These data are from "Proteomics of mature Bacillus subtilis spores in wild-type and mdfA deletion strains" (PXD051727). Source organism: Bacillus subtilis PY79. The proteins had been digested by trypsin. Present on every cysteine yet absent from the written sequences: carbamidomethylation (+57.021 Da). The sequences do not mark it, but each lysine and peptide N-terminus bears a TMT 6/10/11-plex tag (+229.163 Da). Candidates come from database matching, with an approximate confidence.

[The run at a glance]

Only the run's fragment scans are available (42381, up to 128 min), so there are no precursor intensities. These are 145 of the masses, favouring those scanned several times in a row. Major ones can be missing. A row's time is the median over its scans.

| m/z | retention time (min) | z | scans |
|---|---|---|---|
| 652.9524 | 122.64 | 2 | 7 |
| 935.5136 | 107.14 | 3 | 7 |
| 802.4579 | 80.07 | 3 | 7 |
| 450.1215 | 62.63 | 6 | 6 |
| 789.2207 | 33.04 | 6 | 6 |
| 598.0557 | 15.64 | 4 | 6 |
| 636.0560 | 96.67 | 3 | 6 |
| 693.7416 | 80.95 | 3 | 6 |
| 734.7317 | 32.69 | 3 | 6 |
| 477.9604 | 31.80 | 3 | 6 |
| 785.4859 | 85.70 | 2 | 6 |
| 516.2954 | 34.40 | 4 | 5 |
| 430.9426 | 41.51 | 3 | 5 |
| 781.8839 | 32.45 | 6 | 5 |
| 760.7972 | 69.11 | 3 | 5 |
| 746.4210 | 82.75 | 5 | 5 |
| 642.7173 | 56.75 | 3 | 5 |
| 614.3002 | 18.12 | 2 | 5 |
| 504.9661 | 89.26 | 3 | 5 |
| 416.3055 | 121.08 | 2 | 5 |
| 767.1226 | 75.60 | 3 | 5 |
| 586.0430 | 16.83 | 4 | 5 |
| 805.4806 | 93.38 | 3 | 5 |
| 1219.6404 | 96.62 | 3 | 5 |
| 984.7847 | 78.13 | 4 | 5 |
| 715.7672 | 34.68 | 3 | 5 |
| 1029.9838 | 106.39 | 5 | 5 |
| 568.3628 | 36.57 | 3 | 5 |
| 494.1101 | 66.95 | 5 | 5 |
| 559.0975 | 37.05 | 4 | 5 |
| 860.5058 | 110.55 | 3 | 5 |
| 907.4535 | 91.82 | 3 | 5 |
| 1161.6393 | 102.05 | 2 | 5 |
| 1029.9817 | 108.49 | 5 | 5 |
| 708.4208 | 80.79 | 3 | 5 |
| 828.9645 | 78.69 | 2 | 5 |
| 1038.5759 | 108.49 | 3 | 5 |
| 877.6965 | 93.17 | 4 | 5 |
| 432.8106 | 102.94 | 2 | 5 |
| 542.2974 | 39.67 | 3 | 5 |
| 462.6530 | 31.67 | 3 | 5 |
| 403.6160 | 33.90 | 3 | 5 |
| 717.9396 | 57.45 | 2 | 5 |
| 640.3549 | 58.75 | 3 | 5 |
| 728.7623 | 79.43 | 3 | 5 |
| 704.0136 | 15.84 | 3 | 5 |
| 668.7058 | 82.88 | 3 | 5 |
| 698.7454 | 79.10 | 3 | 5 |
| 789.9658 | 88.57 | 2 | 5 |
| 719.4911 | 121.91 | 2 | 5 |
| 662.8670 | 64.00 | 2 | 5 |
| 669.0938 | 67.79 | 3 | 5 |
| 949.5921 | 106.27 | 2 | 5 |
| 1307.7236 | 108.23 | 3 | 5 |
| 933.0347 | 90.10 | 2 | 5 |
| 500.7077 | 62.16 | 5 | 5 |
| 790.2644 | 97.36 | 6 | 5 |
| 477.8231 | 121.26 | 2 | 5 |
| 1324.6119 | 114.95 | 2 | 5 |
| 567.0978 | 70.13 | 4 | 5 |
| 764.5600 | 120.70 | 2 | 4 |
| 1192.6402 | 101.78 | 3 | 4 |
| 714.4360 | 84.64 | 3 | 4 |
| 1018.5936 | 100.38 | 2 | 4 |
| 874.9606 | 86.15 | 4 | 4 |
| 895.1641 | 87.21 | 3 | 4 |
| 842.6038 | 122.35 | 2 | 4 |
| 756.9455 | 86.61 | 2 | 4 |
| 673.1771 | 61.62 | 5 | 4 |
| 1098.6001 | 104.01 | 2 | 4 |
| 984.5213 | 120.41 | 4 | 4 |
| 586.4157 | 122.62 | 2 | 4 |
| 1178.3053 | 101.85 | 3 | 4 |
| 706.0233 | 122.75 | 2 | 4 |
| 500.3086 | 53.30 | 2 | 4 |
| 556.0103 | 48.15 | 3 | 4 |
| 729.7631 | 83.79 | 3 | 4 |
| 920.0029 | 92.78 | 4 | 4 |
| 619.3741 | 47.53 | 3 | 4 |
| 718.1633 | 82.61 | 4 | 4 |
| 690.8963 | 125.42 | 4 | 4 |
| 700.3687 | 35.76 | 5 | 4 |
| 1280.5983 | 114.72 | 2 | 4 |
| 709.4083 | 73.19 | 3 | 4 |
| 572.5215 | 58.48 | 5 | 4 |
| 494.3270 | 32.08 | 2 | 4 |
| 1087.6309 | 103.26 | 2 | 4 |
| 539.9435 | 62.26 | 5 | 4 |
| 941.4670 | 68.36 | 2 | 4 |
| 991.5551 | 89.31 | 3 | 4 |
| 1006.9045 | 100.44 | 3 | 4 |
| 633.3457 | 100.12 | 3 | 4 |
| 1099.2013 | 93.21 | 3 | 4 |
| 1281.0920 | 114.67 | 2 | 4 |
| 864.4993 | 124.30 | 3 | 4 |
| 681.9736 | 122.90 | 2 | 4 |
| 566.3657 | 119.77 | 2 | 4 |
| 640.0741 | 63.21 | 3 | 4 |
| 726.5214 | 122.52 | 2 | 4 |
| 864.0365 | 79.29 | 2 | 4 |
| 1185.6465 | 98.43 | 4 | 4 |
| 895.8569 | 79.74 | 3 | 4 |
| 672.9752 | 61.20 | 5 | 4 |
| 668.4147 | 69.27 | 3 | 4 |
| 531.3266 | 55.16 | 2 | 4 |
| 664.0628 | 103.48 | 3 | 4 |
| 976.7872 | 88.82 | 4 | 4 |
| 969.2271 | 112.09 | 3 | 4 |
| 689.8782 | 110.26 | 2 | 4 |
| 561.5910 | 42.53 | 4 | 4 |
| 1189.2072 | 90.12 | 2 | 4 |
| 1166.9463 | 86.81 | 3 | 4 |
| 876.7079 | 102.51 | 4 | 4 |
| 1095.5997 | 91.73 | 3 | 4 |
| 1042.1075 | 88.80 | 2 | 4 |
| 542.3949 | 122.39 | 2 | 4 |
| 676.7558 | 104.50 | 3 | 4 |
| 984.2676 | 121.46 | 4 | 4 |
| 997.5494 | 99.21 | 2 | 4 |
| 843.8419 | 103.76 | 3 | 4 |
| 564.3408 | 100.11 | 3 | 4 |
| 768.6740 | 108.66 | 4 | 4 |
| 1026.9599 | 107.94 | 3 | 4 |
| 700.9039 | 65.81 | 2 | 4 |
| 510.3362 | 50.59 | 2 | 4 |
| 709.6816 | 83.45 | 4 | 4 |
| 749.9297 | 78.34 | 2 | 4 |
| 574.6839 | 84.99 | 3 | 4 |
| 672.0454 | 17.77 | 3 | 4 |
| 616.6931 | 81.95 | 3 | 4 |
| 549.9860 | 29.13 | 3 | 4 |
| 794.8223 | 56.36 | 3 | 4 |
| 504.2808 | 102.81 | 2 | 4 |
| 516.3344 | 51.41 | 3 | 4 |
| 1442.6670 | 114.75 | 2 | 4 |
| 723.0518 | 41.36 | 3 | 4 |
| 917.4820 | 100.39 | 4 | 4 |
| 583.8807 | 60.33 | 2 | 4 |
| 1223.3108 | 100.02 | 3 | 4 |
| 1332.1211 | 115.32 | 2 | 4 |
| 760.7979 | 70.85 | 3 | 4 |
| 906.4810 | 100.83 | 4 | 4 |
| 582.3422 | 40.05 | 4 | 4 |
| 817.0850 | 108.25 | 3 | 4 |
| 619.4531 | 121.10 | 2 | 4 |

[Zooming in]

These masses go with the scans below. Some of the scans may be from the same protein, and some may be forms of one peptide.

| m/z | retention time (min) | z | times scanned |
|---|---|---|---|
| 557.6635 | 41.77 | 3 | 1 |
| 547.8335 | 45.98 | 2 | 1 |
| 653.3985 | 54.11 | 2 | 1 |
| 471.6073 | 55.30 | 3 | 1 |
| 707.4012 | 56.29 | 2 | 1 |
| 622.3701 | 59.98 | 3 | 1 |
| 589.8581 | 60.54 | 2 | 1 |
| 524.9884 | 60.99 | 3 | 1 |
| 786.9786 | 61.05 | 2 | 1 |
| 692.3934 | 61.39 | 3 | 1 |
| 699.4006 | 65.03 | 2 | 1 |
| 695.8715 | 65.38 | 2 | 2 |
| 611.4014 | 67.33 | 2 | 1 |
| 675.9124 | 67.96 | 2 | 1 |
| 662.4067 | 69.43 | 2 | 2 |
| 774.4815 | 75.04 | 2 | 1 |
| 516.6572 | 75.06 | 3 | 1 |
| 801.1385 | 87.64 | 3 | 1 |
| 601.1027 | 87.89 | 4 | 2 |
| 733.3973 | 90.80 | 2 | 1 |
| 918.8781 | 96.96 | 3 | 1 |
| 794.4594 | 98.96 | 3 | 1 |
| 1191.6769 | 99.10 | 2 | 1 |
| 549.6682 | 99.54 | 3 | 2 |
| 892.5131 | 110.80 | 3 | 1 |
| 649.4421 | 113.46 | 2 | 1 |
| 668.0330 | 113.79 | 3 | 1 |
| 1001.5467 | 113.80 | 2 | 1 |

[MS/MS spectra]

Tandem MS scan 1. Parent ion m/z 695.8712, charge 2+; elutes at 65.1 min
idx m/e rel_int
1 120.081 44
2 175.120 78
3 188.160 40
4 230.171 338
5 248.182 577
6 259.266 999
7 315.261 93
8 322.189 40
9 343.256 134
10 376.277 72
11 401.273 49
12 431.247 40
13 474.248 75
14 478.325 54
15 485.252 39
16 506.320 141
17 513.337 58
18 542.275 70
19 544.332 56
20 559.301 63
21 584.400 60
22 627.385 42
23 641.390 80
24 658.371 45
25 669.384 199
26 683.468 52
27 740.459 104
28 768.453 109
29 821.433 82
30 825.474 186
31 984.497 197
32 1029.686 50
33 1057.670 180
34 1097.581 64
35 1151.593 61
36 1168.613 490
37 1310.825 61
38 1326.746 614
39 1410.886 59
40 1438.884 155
Peak identities: 175.120: y1; 322.189: y2; 343.256: b1; 506.320: b2; 669.384: b3; 768.453: b4; 825.474: b5; 559.301: y5-CH4SO; 658.371: y6-CH4SO; 821.433: y7-CH4SO; 984.497: y8-CH4SO; 315.261: a1; 478.325: a2; 641.390: a3; 740.459: a4; 120.081: immonium F; 230.171: tag ion
First choice: LYYVGPM(+15.99)FR - 99%

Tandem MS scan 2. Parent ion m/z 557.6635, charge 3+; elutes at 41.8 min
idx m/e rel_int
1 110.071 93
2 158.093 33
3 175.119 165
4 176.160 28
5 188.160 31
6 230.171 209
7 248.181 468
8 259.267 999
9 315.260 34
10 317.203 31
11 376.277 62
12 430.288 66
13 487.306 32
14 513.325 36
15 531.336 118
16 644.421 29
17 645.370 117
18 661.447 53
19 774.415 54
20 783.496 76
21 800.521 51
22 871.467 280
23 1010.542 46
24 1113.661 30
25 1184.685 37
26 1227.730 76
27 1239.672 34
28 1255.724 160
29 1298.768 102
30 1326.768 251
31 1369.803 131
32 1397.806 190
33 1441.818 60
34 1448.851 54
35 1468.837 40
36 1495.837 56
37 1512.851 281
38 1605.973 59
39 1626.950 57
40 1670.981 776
Peak identities: 175.119: y1; 487.306: y5; 645.370: y7; 774.415: y8; 871.467: y9; 317.203: b1; 430.288: b2; 531.336: b3; 644.421: b4; 800.521: b5; 1184.685: b9; 1255.724: b10; 1326.768: b11; 1397.806: b12; 158.093: y1-NH3; 1010.542: y10-NH3; 513.325: b3-H2O; 783.496: b5-NH3; 1227.730: a10; 1298.768: a11; 1369.803: a12; 1670.981: p; 230.171: tag ion
First choice: SLTLRPEGTAAAVR - 99%

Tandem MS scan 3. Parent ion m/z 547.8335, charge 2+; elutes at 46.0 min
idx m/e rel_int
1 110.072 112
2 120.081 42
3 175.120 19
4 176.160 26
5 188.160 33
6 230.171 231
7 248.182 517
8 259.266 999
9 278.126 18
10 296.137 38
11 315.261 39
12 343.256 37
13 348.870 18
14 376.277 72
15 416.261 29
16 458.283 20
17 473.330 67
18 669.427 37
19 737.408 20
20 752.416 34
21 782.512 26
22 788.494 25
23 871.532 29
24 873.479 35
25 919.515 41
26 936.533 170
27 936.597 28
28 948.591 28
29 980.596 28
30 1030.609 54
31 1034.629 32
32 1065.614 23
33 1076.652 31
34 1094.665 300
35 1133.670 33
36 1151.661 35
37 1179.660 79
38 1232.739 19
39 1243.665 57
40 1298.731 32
Peak identities: none
First choice: unassigned

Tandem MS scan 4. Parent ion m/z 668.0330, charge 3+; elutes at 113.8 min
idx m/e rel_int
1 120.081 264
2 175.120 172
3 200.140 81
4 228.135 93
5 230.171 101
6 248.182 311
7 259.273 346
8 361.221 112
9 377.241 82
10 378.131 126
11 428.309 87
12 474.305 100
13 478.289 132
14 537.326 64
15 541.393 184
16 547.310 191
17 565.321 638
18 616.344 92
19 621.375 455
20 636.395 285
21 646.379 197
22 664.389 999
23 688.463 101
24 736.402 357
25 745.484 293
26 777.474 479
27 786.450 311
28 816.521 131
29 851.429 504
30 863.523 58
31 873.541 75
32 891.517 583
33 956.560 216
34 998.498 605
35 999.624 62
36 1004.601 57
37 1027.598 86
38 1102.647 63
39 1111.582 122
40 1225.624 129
Peak identities: 175.120: y1; 361.221: y3; 474.305: y4; 621.375: y5; 736.402: y6; 851.429: y7; 998.498: y8; 1111.582: y9; 1225.624: y10; 377.241: b1; 478.289: b2; 565.321: b3; 664.389: b4; 777.474: b5; 891.517: b6; 1004.601: b7; 547.310: b3-H2O; 646.379: b4-H2O; 537.326: a3; 636.395: a4; 863.523: a6; 200.140: int. IN-CO; 228.135: int. IN; 378.131: int. FDD; 120.081: immonium F; 230.171: tag ion
First choice: FTSVINLFDDFLSVR - 99%
Apparently also in the isolation window: VVIFGAGTAGIGIAEQLR/3 at m/z 667.73, with 428.309: b2; 541.393: b3; 616.344: y5; 688.463: b4; 745.484: b5; 786.450: y7; 816.521: b6; 873.541: b7; 956.560: y9; 1027.598: y10; 1102.647: b10

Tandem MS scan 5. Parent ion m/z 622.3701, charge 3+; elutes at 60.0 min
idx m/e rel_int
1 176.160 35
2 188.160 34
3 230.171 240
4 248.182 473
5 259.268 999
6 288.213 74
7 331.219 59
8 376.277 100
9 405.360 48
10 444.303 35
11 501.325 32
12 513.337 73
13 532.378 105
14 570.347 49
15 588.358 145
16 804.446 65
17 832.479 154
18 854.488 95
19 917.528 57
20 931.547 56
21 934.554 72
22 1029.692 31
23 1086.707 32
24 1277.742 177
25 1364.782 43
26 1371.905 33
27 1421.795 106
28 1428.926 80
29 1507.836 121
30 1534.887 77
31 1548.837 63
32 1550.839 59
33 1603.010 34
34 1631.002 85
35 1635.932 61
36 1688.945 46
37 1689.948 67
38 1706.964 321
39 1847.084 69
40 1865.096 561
Peak identities: 376.277: y1; 532.378: y2; 934.554: y6; 1277.742: y9; 1364.782: y10; 1421.795: y11; 1534.887: y12; 331.219: b1; 444.303: b2; 501.325: b3; 588.358: b4; 832.479: b6; 931.547: b7; 804.446: y5-NH3; 917.528: y6-NH3; 570.347: b4-H2O; 1865.096: p; 230.171: tag ion
First choice: TLGSPFVLSSDRK - 99%

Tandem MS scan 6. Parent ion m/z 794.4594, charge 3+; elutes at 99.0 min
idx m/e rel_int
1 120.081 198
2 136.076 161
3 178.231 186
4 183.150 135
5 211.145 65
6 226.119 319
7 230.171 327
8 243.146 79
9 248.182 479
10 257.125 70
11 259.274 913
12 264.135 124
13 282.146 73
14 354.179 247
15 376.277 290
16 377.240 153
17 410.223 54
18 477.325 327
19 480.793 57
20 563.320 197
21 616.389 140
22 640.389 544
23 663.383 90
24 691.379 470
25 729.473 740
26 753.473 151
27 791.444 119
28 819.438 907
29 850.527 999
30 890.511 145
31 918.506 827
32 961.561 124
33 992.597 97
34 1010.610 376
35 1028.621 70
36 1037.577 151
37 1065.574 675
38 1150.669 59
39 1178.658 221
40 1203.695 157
Peak identities: 376.277: y1; 477.325: y2; 640.389: y3; 753.473: y4; 850.527: y5; 1203.695: y8; 377.240: b1; 563.320: b2; 691.379: b3; 819.438: b4; 918.506: b5; 1065.574: b6; 1178.658: b7; 961.561: y6-NH3; 480.793: y6-H2O(2+); 663.383: a3; 791.444: a4; 890.511: a5; 1037.577: a6; 1150.669: a7; 183.150: int. LP-CO; 211.145: int. LP; 226.119: int. PQ; 257.125: int. QQ; 354.179: int. PQQ; 120.081: immonium F; 136.076: immonium Y; 230.171: tag ion
First choice: FWQQVFLPQQPIYTK - 90%

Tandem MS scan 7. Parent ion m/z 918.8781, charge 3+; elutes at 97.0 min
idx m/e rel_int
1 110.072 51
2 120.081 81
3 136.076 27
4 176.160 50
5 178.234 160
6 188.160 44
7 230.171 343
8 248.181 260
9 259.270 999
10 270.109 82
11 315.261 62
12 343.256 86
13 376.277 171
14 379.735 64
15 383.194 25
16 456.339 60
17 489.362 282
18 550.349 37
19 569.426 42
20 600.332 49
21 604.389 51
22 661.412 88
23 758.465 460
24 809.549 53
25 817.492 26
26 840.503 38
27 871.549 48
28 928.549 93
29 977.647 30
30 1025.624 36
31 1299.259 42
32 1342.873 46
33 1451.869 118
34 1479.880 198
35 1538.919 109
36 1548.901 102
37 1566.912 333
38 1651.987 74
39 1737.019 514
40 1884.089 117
Peak identities: 376.277: y1; 489.362: y2; 604.389: y3; 661.412: y4; 758.465: y5; 379.735: y5(2+); 871.549: y6; 343.256: b1; 456.339: b2; 569.426: b3; 1479.880: b12; 1566.912: b13; 840.503: b14(2+); 1737.019: b15; 1884.089: b16; 809.549: b5-NH3; 977.647: b7-NH3; 1548.901: b13-H2O; 315.261: a1; 1538.919: a13; 270.109: int. PGD; 383.194: int. LPGD; 120.081: immonium F; 230.171: tag ion
First choice: IILTRPAVEAGESLGFLPGDLK - 99%

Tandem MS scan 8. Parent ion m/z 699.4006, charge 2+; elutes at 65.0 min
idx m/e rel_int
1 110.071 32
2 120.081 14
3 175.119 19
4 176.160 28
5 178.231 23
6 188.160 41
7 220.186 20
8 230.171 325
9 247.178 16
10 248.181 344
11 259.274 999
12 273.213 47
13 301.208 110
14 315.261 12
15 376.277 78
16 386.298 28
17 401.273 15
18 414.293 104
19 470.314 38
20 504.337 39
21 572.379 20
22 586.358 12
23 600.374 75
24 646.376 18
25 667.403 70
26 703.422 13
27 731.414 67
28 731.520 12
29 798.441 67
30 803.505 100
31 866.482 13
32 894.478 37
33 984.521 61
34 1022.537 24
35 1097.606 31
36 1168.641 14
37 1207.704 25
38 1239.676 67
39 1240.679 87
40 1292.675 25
Peak identities: 376.277: y1; 504.337: y2; 667.403: y3; 798.441: y4; 984.521: y5; 1097.606: y6; 301.208: b1; 414.293: b2; 600.374: b3; 731.414: b4; 894.478: b5; 1022.537: b6; 273.213: a1; 386.298: a2; 572.379: a3; 703.422: a4; 866.482: a5; 230.171: tag ion
First choice: ALWMYQK - 90%

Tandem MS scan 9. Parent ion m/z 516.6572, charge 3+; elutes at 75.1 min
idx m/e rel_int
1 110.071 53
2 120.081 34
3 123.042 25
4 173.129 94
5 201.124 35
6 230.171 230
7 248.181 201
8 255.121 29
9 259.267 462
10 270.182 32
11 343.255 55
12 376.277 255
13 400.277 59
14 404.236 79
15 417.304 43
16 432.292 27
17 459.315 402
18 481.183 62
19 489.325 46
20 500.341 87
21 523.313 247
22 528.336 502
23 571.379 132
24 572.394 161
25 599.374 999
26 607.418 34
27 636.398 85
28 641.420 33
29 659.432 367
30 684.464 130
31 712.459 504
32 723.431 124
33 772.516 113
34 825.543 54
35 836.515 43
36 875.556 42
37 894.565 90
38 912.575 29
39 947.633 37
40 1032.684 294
Peak identities: 376.277: y1; 523.313: y2; 636.398: y3; 723.431: y4; 836.515: y5; 343.255: b1; 400.277: b2; 528.336: b3; 599.374: b4; 712.459: b5; 825.543: b6; 912.575: b7; 459.315: y2-CH4SO; 659.432: y4-CH4SO; 772.516: y5-CH4SO; 894.565: b7-H2O; 500.341: a3; 571.379: a4; 684.464: a5; 173.129: int. IS-CO; 201.124: int. IS; 230.171: tag ion
First choice: LGQAIISLM(+15.99)K - 99%

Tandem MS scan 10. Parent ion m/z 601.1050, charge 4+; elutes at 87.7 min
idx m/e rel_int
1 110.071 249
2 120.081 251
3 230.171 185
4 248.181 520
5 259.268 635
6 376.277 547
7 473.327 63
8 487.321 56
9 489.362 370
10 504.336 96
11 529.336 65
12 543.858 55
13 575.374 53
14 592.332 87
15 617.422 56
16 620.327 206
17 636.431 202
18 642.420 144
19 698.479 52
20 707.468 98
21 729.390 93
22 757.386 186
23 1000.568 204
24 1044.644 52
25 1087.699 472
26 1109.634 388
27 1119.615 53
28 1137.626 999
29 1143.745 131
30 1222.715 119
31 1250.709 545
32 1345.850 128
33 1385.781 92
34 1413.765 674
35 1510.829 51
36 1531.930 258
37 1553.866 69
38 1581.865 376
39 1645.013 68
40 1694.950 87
Peak identities: 376.277: y1; 489.362: y2; 636.431: y3; 707.468: y4; 1000.568: b10; 1137.626: b11; 1250.709: b12; 1413.765: b13; 1510.829: b14; 1581.865: b15; 1694.950: b16; 1119.615: b11-H2O; 1109.634: a11; 1222.715: a12; 1385.781: a13; 1553.866: a15; 110.071: immonium H; 120.081: immonium F; 230.171: tag ion
First choice: IAISGGGTGGHIYPALAFIK - 99%

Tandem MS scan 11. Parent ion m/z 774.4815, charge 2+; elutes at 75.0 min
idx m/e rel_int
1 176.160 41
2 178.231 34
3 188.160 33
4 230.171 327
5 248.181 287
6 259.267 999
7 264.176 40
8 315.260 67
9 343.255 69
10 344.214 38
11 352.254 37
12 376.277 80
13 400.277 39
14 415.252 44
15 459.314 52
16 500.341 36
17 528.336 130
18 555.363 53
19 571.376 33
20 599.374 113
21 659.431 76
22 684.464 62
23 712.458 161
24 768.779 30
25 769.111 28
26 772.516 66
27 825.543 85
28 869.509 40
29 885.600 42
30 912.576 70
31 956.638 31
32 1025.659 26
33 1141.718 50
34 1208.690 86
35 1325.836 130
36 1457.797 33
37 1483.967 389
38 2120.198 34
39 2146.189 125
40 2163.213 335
The same neutral mass as scan 9, in a different charge state and at about the same time. Recurring here: scan 9's b1, b2, b3, b4, b5, b6, b7 and y1.
Peak identities: 376.277: y1; 343.255: b1; 400.277: b2; 528.336: b3; 599.374: b4; 712.458: b5; 825.543: b6; 912.576: b7; 1025.659: b8; 459.314: y2-CH4SO; 659.431: y4-CH4SO; 772.516: y5-CH4SO; 885.600: y6-CH4SO; 956.638: y7-CH4SO; 1141.718: y9-CH4SO; 315.260: a1; 500.341: a3; 571.376: a4; 684.464: a5; 230.171: tag ion
First choice: LGQAIISLM(+15.99)K - 99%

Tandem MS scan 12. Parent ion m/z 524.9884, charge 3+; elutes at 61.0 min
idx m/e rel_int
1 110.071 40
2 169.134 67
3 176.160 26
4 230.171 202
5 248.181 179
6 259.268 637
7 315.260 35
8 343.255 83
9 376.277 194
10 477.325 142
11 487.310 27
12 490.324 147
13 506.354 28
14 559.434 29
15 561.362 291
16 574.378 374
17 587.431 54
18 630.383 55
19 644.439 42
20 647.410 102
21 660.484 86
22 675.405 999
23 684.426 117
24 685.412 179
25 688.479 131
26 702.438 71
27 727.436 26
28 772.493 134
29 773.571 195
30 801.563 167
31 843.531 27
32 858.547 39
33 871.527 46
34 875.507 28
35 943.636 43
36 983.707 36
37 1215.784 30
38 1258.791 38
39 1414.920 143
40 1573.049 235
Peak identities: 376.277: y1; 477.325: y2; 574.378: y3; 702.438: y4; 343.255: b1; 490.324: b2; 561.362: b3; 675.405: b4; 871.527: b6; 684.426: y4-H2O; 685.412: y4-NH3; 315.260: a1; 647.410: a4; 843.531: a6; 230.171: tag ion
First choice: LFANPVQPTK - 99%

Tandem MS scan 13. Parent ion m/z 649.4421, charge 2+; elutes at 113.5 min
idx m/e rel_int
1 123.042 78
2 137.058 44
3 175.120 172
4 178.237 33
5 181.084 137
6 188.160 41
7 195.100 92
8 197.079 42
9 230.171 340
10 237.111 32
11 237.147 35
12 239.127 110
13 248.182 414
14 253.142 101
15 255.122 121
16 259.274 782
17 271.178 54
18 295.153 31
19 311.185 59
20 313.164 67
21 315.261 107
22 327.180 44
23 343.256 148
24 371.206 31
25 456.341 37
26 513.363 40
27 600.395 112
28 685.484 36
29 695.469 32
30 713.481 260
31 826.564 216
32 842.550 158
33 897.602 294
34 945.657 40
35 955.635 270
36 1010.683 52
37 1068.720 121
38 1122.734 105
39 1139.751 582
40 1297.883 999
Peak identities: 175.120: y1; 842.550: y8; 955.635: y9; 343.256: b1; 456.341: b2; 513.363: b3; 600.395: b4; 713.481: b5; 826.564: b6; 897.602: b7; 1010.683: b8; 271.178: y2-NH3; 695.469: b5-H2O; 315.261: a1; 685.484: a5; 1297.883: p; 230.171: tag ion
First choice: LLGSLLALIR - 99%

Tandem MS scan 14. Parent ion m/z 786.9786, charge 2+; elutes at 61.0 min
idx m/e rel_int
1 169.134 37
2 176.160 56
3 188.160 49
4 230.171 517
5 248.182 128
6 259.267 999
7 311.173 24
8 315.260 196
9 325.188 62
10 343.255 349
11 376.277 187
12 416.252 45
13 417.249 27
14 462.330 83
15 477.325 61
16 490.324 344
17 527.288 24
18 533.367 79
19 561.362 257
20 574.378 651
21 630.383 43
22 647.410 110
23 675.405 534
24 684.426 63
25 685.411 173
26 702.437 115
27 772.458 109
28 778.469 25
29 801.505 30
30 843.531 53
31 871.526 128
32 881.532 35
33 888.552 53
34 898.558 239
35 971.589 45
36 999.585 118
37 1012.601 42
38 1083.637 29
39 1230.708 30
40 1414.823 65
Same neutral mass as scan 12, at another charge and at about the same time. Recurring here: scan 12's b2, b3, b4, b6, y1, y2, y3 and y4.
Peak identities: 376.277: y1; 477.325: y2; 574.378: y3; 702.437: y4; 801.505: y5; 898.558: y6; 1012.601: y7; 1083.637: y8; 1230.708: y9; 343.255: b1; 490.324: b2; 561.362: b3; 675.405: b4; 772.458: b5; 871.526: b6; 999.585: b7; 684.426: y4-H2O; 685.411: y4-NH3; 881.532: y6-NH3; 315.260: a1; 462.330: a2; 533.367: a3; 647.410: a4; 843.531: a6; 971.589: a7; 778.469: p-NH3(2+); 311.173: int. NPV; 325.188: int. PVQ; 230.171: tag ion
First choice: LFANPVQPTK - 99%

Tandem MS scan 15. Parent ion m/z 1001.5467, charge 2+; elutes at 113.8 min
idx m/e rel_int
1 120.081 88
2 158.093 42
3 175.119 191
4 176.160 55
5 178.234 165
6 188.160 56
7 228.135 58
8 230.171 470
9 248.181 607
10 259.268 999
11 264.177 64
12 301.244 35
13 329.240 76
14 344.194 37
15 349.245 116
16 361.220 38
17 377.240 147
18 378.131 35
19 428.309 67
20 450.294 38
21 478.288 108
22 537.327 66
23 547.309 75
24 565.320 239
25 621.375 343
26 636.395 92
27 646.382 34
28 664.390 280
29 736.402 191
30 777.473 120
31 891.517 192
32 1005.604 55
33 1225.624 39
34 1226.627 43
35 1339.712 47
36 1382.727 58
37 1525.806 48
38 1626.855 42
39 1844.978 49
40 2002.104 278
Same neutral mass as scan 4, at another charge and at about the same time. The peaks in common include that scan's b4, b5, b6, y1, y3, y5, y6 and y10.
Peak identities: 175.119: y1; 361.220: y3; 621.375: y5; 736.402: y6; 1225.624: y10; 377.240: b1; 478.288: b2; 565.320: b3; 664.390: b4; 777.473: b5; 891.517: b6; 158.093: y1-NH3; 344.194: y3-NH3; 547.309: b3-H2O; 646.382: b4-H2O; 349.245: a1; 450.294: a2; 537.327: a3; 636.395: a4; 2002.104: p; 228.135: int. IN; 378.131: int. FDD; 120.081: immonium F; 230.171: tag ion; 1226.627: y10+i
First choice: FTSVINLFDDFLSVR - 99%

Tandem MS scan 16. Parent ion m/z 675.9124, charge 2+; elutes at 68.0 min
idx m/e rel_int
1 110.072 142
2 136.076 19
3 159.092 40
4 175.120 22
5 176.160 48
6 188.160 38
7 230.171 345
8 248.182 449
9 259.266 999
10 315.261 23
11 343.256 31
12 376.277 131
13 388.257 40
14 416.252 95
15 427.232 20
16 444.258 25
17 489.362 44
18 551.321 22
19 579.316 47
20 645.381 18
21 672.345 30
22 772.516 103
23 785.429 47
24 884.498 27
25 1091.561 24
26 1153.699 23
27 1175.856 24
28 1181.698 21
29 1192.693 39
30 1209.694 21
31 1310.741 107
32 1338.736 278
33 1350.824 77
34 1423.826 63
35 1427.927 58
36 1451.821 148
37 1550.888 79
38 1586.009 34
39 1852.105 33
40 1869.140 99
Peak identities: 376.277: y1; 489.362: y2; 772.516: y5; 416.252: b1; 579.316: b2; 388.257: a1; 551.321: a2; 1350.824: p; 136.076: immonium Y; 159.092: immonium W; 230.171: tag ion
First choice: WYPSVIK - 90%

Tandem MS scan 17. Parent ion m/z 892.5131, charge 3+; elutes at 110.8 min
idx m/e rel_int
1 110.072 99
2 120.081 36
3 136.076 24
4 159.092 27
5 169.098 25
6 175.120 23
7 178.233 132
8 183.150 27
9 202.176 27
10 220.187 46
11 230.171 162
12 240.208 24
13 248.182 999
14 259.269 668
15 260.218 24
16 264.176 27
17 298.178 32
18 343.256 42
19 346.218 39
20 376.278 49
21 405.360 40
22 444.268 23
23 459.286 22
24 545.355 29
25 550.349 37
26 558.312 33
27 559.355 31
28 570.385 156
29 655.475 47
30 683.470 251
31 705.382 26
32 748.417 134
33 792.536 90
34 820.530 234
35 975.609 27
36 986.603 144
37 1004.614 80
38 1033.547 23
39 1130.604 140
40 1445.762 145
Peak identities: 175.120: y1; 748.417: y7; 1033.547: y10; 1130.604: y11; 1445.762: y14; 343.256: b1; 570.385: b3; 683.470: b4; 820.530: b5; 1004.614: b7; 559.355: b8(2+); 986.603: b7-H2O; 550.349: b8-H2O(2+); 655.475: a4; 792.536: a5; 298.178: int. PSL; 110.072: immonium H; 120.081: immonium F; 230.171: tag ion
First choice: IINIHPSLLPAFPGIDAVGQAFR - 99%

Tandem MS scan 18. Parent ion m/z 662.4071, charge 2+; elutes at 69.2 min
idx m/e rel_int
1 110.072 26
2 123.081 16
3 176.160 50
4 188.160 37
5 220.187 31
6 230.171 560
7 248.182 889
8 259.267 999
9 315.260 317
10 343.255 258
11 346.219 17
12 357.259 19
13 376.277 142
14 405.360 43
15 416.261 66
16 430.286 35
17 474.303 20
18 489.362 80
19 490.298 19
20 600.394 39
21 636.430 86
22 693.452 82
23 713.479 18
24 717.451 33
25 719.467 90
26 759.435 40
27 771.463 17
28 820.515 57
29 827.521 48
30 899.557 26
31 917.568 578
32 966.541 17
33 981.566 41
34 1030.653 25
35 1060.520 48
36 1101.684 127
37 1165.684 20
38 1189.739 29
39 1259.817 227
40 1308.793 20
Peak identities: 376.277: y1; 489.362: y2; 636.430: y3; 981.566: y6; 343.255: b1; 719.467: y4-CH4SO; 820.515: y5-CH4SO; 917.568: y6-CH4SO; 771.463: b5-CH4SO; 315.260: a1; 230.171: tag ion
First choice: IPTM(+15.99)FLK - 99%

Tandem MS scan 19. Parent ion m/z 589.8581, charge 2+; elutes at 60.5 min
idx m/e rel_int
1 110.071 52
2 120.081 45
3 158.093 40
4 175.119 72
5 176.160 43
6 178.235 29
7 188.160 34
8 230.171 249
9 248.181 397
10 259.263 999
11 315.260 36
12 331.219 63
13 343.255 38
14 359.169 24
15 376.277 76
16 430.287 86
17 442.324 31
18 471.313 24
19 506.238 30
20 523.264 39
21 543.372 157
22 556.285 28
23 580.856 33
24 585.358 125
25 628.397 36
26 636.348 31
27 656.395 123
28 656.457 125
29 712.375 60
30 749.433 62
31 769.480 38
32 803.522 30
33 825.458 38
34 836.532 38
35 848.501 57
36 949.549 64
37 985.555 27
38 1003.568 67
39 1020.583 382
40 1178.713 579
Peak identities: 175.119: y1; 523.264: y5; 636.348: y6; 749.433: y7; 848.501: y8; 331.219: b1; 430.287: b2; 543.372: b3; 656.457: b4; 803.522: b5; 158.093: y1-NH3; 359.169: y4-NH3; 506.238: y5-NH3; 580.856: p-H2O(2+); 1178.713: p; 120.081: immonium F; 230.171: tag ion
First choice: TVLIFGGSR - 99%

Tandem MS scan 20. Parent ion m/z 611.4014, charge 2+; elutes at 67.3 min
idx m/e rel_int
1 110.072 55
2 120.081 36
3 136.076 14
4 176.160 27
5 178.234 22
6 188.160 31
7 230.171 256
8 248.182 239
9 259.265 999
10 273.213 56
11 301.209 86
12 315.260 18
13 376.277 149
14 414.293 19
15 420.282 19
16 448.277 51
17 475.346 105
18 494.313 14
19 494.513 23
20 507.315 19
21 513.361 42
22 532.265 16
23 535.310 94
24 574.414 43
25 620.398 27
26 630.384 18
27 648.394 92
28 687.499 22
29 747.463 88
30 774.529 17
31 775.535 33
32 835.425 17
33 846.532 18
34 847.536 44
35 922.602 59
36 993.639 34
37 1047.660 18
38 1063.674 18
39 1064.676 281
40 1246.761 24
Peak identities: 376.277: y1; 475.346: y2; 574.414: y3; 687.499: y4; 774.529: y5; 301.209: b1; 448.277: b2; 535.310: b3; 648.394: b4; 747.463: b5; 846.532: b6; 630.384: b4-H2O; 273.213: a1; 420.282: a2; 507.315: a3; 620.398: a4; 120.081: immonium F; 230.171: tag ion
First choice: AFSLVVK - 99%

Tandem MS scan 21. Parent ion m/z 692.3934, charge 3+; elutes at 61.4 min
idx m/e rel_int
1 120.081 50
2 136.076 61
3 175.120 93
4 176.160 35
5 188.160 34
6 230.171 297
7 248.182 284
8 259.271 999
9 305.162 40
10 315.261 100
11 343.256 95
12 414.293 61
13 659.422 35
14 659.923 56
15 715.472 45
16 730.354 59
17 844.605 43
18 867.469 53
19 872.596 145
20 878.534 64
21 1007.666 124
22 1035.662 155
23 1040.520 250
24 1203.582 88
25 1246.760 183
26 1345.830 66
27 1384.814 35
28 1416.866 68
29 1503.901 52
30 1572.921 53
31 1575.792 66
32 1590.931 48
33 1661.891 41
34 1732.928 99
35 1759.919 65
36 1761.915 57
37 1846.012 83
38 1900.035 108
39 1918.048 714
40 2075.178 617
Peak identities: 175.120: y1; 730.354: y6; 1040.520: y9; 1203.582: y10; 1661.891: y12; 1732.928: y13; 343.256: b1; 414.293: b2; 872.596: b4; 1035.662: b5; 1246.760: b7; 1345.830: b8; 1416.866: b9; 1503.901: b10; 1590.931: b11; 305.162: y2-NH3; 1572.921: b11-H2O; 315.261: a1; 844.605: a4; 1007.666: a5; 2075.178: p; 120.081: immonium F; 136.076: immonium Y; 230.171: tag ion
First choice: IATKYPNVASSYFR - 99%

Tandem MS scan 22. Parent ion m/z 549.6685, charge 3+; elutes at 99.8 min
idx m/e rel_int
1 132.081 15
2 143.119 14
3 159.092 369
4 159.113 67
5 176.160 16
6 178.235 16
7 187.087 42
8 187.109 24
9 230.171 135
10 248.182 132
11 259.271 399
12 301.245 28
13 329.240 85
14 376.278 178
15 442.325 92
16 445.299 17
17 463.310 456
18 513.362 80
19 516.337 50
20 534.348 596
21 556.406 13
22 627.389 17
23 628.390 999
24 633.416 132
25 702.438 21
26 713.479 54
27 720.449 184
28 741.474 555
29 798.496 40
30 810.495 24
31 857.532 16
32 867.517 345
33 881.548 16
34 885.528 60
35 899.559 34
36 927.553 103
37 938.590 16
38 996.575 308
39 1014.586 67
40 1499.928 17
Peak identities: 376.278: y1; 463.310: y2; 534.348: y3; 633.416: y4; 720.449: y5; 329.240: b1; 442.325: b2; 513.362: b3; 628.390: b4; 741.474: b5; 927.553: b6; 1014.586: b7; 445.299: y2-H2O; 516.337: y3-H2O; 702.438: y5-H2O; 996.575: b7-H2O; 301.245: a1; 713.479: a5; 899.559: a6; 159.113: int. SV-CO; 187.109: int. SV; 159.092: immonium W; 230.171: tag ion
First choice: VLADLWSVASK - 99%

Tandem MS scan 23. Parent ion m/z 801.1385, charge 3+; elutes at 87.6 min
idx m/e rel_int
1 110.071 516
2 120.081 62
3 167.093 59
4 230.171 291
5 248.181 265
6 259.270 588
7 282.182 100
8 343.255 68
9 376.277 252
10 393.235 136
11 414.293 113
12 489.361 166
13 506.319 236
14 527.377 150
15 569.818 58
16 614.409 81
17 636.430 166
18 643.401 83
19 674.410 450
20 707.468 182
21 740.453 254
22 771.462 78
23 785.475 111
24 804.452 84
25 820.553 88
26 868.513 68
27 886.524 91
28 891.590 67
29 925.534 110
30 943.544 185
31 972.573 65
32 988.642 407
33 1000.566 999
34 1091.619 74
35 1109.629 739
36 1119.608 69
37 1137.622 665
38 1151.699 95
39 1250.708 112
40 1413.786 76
The same neutral mass as scan 10, in a different charge state and at about the same time. Shared peaks include scan 10's b10, b11, b12, b13, y1, y2, y3 and y4.
Peak identities: 376.277: y1; 489.361: y2; 636.430: y3; 707.468: y4; 820.553: y5; 891.590: y6; 988.642: y7; 1151.699: y8; 343.255: b1; 414.293: b2; 527.377: b3; 614.409: b4; 785.475: b7; 886.524: b8; 943.544: b9; 1000.566: b10; 1137.622: b11; 1250.708: b12; 1413.786: b13; 868.513: b8-H2O; 925.534: b9-H2O; 1119.608: b11-H2O; 972.573: a10; 1109.629: a11; 282.182: int. PAL; 110.071: immonium H; 120.081: immonium F; 230.171: tag ion
First choice: IAISGGGTGGHIYPALAFIK - 99%

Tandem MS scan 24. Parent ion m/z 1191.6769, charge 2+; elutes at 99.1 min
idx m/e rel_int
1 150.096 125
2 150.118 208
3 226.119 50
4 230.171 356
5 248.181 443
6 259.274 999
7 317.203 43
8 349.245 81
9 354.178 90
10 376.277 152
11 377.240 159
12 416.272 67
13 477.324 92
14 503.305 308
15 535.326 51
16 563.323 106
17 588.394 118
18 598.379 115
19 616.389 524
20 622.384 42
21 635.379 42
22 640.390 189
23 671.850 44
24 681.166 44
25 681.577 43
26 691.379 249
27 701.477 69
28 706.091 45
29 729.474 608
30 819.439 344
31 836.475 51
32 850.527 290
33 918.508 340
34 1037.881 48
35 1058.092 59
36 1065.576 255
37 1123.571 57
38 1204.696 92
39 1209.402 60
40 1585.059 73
Peak identities: 376.277: y1; 477.324: y2; 640.390: y3; 850.527: y5; 377.240: b1; 563.323: b2; 691.379: b3; 819.439: b4; 918.508: b5; 1065.576: b6; 622.384: y3-H2O; 349.245: a1; 535.326: a2; 354.178: int. PQQ; 230.171: tag ion
First choice: FWQQVFLPQQPIYTK selected as M+1 - 90%

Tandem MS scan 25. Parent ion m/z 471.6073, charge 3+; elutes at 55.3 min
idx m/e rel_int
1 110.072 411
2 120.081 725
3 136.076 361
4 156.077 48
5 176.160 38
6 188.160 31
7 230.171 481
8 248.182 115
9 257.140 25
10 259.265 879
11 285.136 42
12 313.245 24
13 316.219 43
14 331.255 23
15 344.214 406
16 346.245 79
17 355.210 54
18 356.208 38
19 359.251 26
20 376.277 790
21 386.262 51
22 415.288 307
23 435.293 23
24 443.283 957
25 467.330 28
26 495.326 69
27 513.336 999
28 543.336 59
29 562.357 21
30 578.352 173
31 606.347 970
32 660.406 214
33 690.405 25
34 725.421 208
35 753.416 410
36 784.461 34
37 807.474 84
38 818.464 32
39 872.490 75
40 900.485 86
Peak identities: 376.277: y1; 513.336: y2; 660.406: y3; 807.474: y4; 344.214: b1; 443.283: b2; 606.347: b3; 753.416: b4; 900.485: b5; 359.251: y1-NH3; 495.326: y2-H2O; 316.219: a1; 415.288: a2; 578.352: a3; 725.421: a4; 872.490: a5; 257.140: int. FH-CO; 285.136: int. FH; 110.072: immonium H; 120.081: immonium F; 136.076: immonium Y; 230.171: tag ion
First choice: NVYFFHK - 99%

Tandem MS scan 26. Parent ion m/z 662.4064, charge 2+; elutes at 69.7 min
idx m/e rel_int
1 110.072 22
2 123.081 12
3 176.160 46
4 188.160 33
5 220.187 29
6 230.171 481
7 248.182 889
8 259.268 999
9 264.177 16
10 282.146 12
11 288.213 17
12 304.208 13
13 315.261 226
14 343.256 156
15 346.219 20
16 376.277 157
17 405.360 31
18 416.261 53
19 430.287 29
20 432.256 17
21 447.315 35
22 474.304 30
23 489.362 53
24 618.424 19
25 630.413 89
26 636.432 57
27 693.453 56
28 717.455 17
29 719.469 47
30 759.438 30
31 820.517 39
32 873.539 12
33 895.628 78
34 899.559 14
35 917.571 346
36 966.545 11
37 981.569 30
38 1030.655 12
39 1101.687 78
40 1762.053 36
Same precursor as scan 18. Shared peaks include scan 18's b1, y1, y2, y3 and y6.
Peak identities: 376.277: y1; 489.362: y2; 636.432: y3; 981.569: y6; 343.256: b1; 618.424: y3-H2O; 719.469: y4-CH4SO; 820.517: y5-CH4SO; 917.571: y6-CH4SO; 315.261: a1; 630.413: p-CH4SO(2+); 230.171: tag ion
First choice: IPTM(+15.99)FLK - 99%

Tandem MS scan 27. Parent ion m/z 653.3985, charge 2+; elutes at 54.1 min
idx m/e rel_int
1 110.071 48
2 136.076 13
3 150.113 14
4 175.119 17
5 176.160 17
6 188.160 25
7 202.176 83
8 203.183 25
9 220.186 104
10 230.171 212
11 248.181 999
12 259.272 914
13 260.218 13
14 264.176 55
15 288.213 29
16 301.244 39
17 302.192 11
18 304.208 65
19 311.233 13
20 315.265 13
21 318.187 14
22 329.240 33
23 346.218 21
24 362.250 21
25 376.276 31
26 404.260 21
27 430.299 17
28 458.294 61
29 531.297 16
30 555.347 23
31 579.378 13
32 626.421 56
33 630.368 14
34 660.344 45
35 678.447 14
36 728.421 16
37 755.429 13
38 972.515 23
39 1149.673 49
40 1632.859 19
Peak identities: 376.276: y1; 728.421: b4; 230.171: tag ion
First choice: WNVVTTK - 90%

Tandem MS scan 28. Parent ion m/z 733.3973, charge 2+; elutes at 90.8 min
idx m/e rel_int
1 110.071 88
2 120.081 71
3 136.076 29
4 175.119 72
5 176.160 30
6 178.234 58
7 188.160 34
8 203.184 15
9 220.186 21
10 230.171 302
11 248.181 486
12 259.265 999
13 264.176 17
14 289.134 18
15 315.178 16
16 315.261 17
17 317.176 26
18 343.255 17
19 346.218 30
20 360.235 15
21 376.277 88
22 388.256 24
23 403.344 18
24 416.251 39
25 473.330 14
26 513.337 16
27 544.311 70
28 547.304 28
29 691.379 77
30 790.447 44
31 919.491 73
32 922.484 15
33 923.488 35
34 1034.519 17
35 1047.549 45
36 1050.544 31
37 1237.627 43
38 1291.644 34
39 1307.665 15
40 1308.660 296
Peak identities: 175.119: y1; 547.304: y4; 922.484: y7; 1050.544: y8; 416.251: b1; 544.311: b2; 691.379: b3; 790.447: b4; 919.491: b5; 1047.549: b6; 289.134: y2-NH3; 388.256: a1; 120.081: immonium F; 230.171: tag ion
First choice: WQFVEQIMR - 99%

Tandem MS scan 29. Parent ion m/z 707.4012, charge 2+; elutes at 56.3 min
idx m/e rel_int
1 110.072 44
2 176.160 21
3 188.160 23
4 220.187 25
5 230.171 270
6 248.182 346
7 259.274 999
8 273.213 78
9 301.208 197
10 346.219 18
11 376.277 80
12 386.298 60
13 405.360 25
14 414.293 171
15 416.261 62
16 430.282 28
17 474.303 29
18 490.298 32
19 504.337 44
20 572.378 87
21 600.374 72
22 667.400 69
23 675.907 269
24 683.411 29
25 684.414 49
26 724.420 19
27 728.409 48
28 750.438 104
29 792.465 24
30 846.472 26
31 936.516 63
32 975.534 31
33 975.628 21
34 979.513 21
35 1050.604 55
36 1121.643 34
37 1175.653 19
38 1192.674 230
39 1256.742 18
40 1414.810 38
Compared with scan 8, the neutral mass is about 16.00 Da heavier. The peaks in common include that scan's b1, b2, b3, y1, y2 and y3.
Peak identities: 376.277: y1; 504.337: y2; 667.400: y3; 301.208: b1; 414.293: b2; 600.374: b3; 750.438: y4-CH4SO; 936.516: y5-CH4SO; 683.411: b4-CH4SO; 846.472: b5-CH4SO; 273.213: a1; 386.298: a2; 572.378: a3; 230.171: tag ion
First choice: ALWM(+15.99)YQK - 99%

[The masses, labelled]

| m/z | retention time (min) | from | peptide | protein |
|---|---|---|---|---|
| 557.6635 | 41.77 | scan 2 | SLTLRPEGTAAAVR | hisS |
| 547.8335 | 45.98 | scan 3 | not assigned | - |
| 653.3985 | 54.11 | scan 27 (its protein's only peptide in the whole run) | WNVVTTK | galM (rests on one peptide) |
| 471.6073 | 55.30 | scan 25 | NVYFFHK | nadK2 |
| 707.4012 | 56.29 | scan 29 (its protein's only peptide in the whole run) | ALWM(+15.99)YQK | acoA (rests on one peptide) |
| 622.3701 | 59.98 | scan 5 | TLGSPFVLSSDRK | nadK2 |
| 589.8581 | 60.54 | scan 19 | TVLIFGGSR | murG |
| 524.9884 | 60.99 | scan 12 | LFANPVQPTK | hisS |
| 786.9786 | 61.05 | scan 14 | LFANPVQPTK | hisS |
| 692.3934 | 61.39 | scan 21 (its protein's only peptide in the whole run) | IATKYPNVASSYFR | hisG (rests on one peptide) |
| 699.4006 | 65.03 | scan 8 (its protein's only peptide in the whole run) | ALWMYQK | acoA (rests on one peptide) |
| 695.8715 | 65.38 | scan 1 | LYYVGPM(+15.99)FR | hisS |
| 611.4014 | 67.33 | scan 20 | AFSLVVK | tagE |
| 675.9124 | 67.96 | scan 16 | WYPSVIK | purN |
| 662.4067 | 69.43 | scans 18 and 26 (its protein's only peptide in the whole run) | IPTM(+15.99)FLK | gerBA (rests on one peptide) |
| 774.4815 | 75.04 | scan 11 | LGQAIISLM(+15.99)K | tagE |
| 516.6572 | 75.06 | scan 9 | LGQAIISLM(+15.99)K | tagE |
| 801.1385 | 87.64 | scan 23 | IAISGGGTGGHIYPALAFIK | murG |
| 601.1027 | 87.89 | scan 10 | IAISGGGTGGHIYPALAFIK | murG |
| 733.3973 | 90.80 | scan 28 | WQFVEQIMR | hisS |
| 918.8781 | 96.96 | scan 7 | IILTRPAVEAGESLGFLPGDLK | phoH |
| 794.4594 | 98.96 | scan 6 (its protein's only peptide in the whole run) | FWQQVFLPQQPIYTK | glgD (rests on one peptide) |
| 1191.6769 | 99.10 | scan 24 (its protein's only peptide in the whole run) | FWQQVFLPQQPIYTK selected as M+1 | glgD (rests on one peptide) |
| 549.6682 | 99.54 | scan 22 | VLADLWSVASK | ymfJ |
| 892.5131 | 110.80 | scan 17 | IINIHPSLLPAFPGIDAVGQAFR | purN |
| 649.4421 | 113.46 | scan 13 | LLGSLLALIR | phoH |
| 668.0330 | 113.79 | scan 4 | FTSVINLFDDFLSVR | tagE |
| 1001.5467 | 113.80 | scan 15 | FTSVINLFDDFLSVR | tagE |

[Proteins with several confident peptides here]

- Scans 1, 2, 12, 14 and 28: 4 peptides of Histidine--tRNA ligase (hisS, O32039). These scans cover residues 20-28, 75-88 and 95-113 of its 424 residues.
- Scans 4, 9, 11, 15 and 20: 3 peptides of Poly(glycerol-phosphate) alpha-glucosyltransferase (tagE, P13484). These scans cover residues 80-94, 368-374 and 478-487 of its 673 residues.
- Scans 5 and 25: 2 peptides of NAD kinase 2 (nadK2, O34934). These scans cover residues 7-13 and 197-209 of its 267 residues.
- Scans 7 and 13: 2 peptides of PhoH-like protein (phoH, P46343). These scans cover residues 62-71 and 163-184 of its 319 residues.
- Scans 10, 19 and 23: 2 peptides of UDP-N-acetylglucosamine--N-acetylmuramyl-(pentapeptide) pyrophosphoryl-undecaprenol N-acetylglucosamine transferase (murG, P37585). These scans cover residues 3-22 and 188-196 of its 363 residues.
- Scans 16 and 17: 2 peptides of Phosphoribosylglycinamide formyltransferase (purN, P12040). These scans cover residues 105-127 and 177-183 of its 195 residues.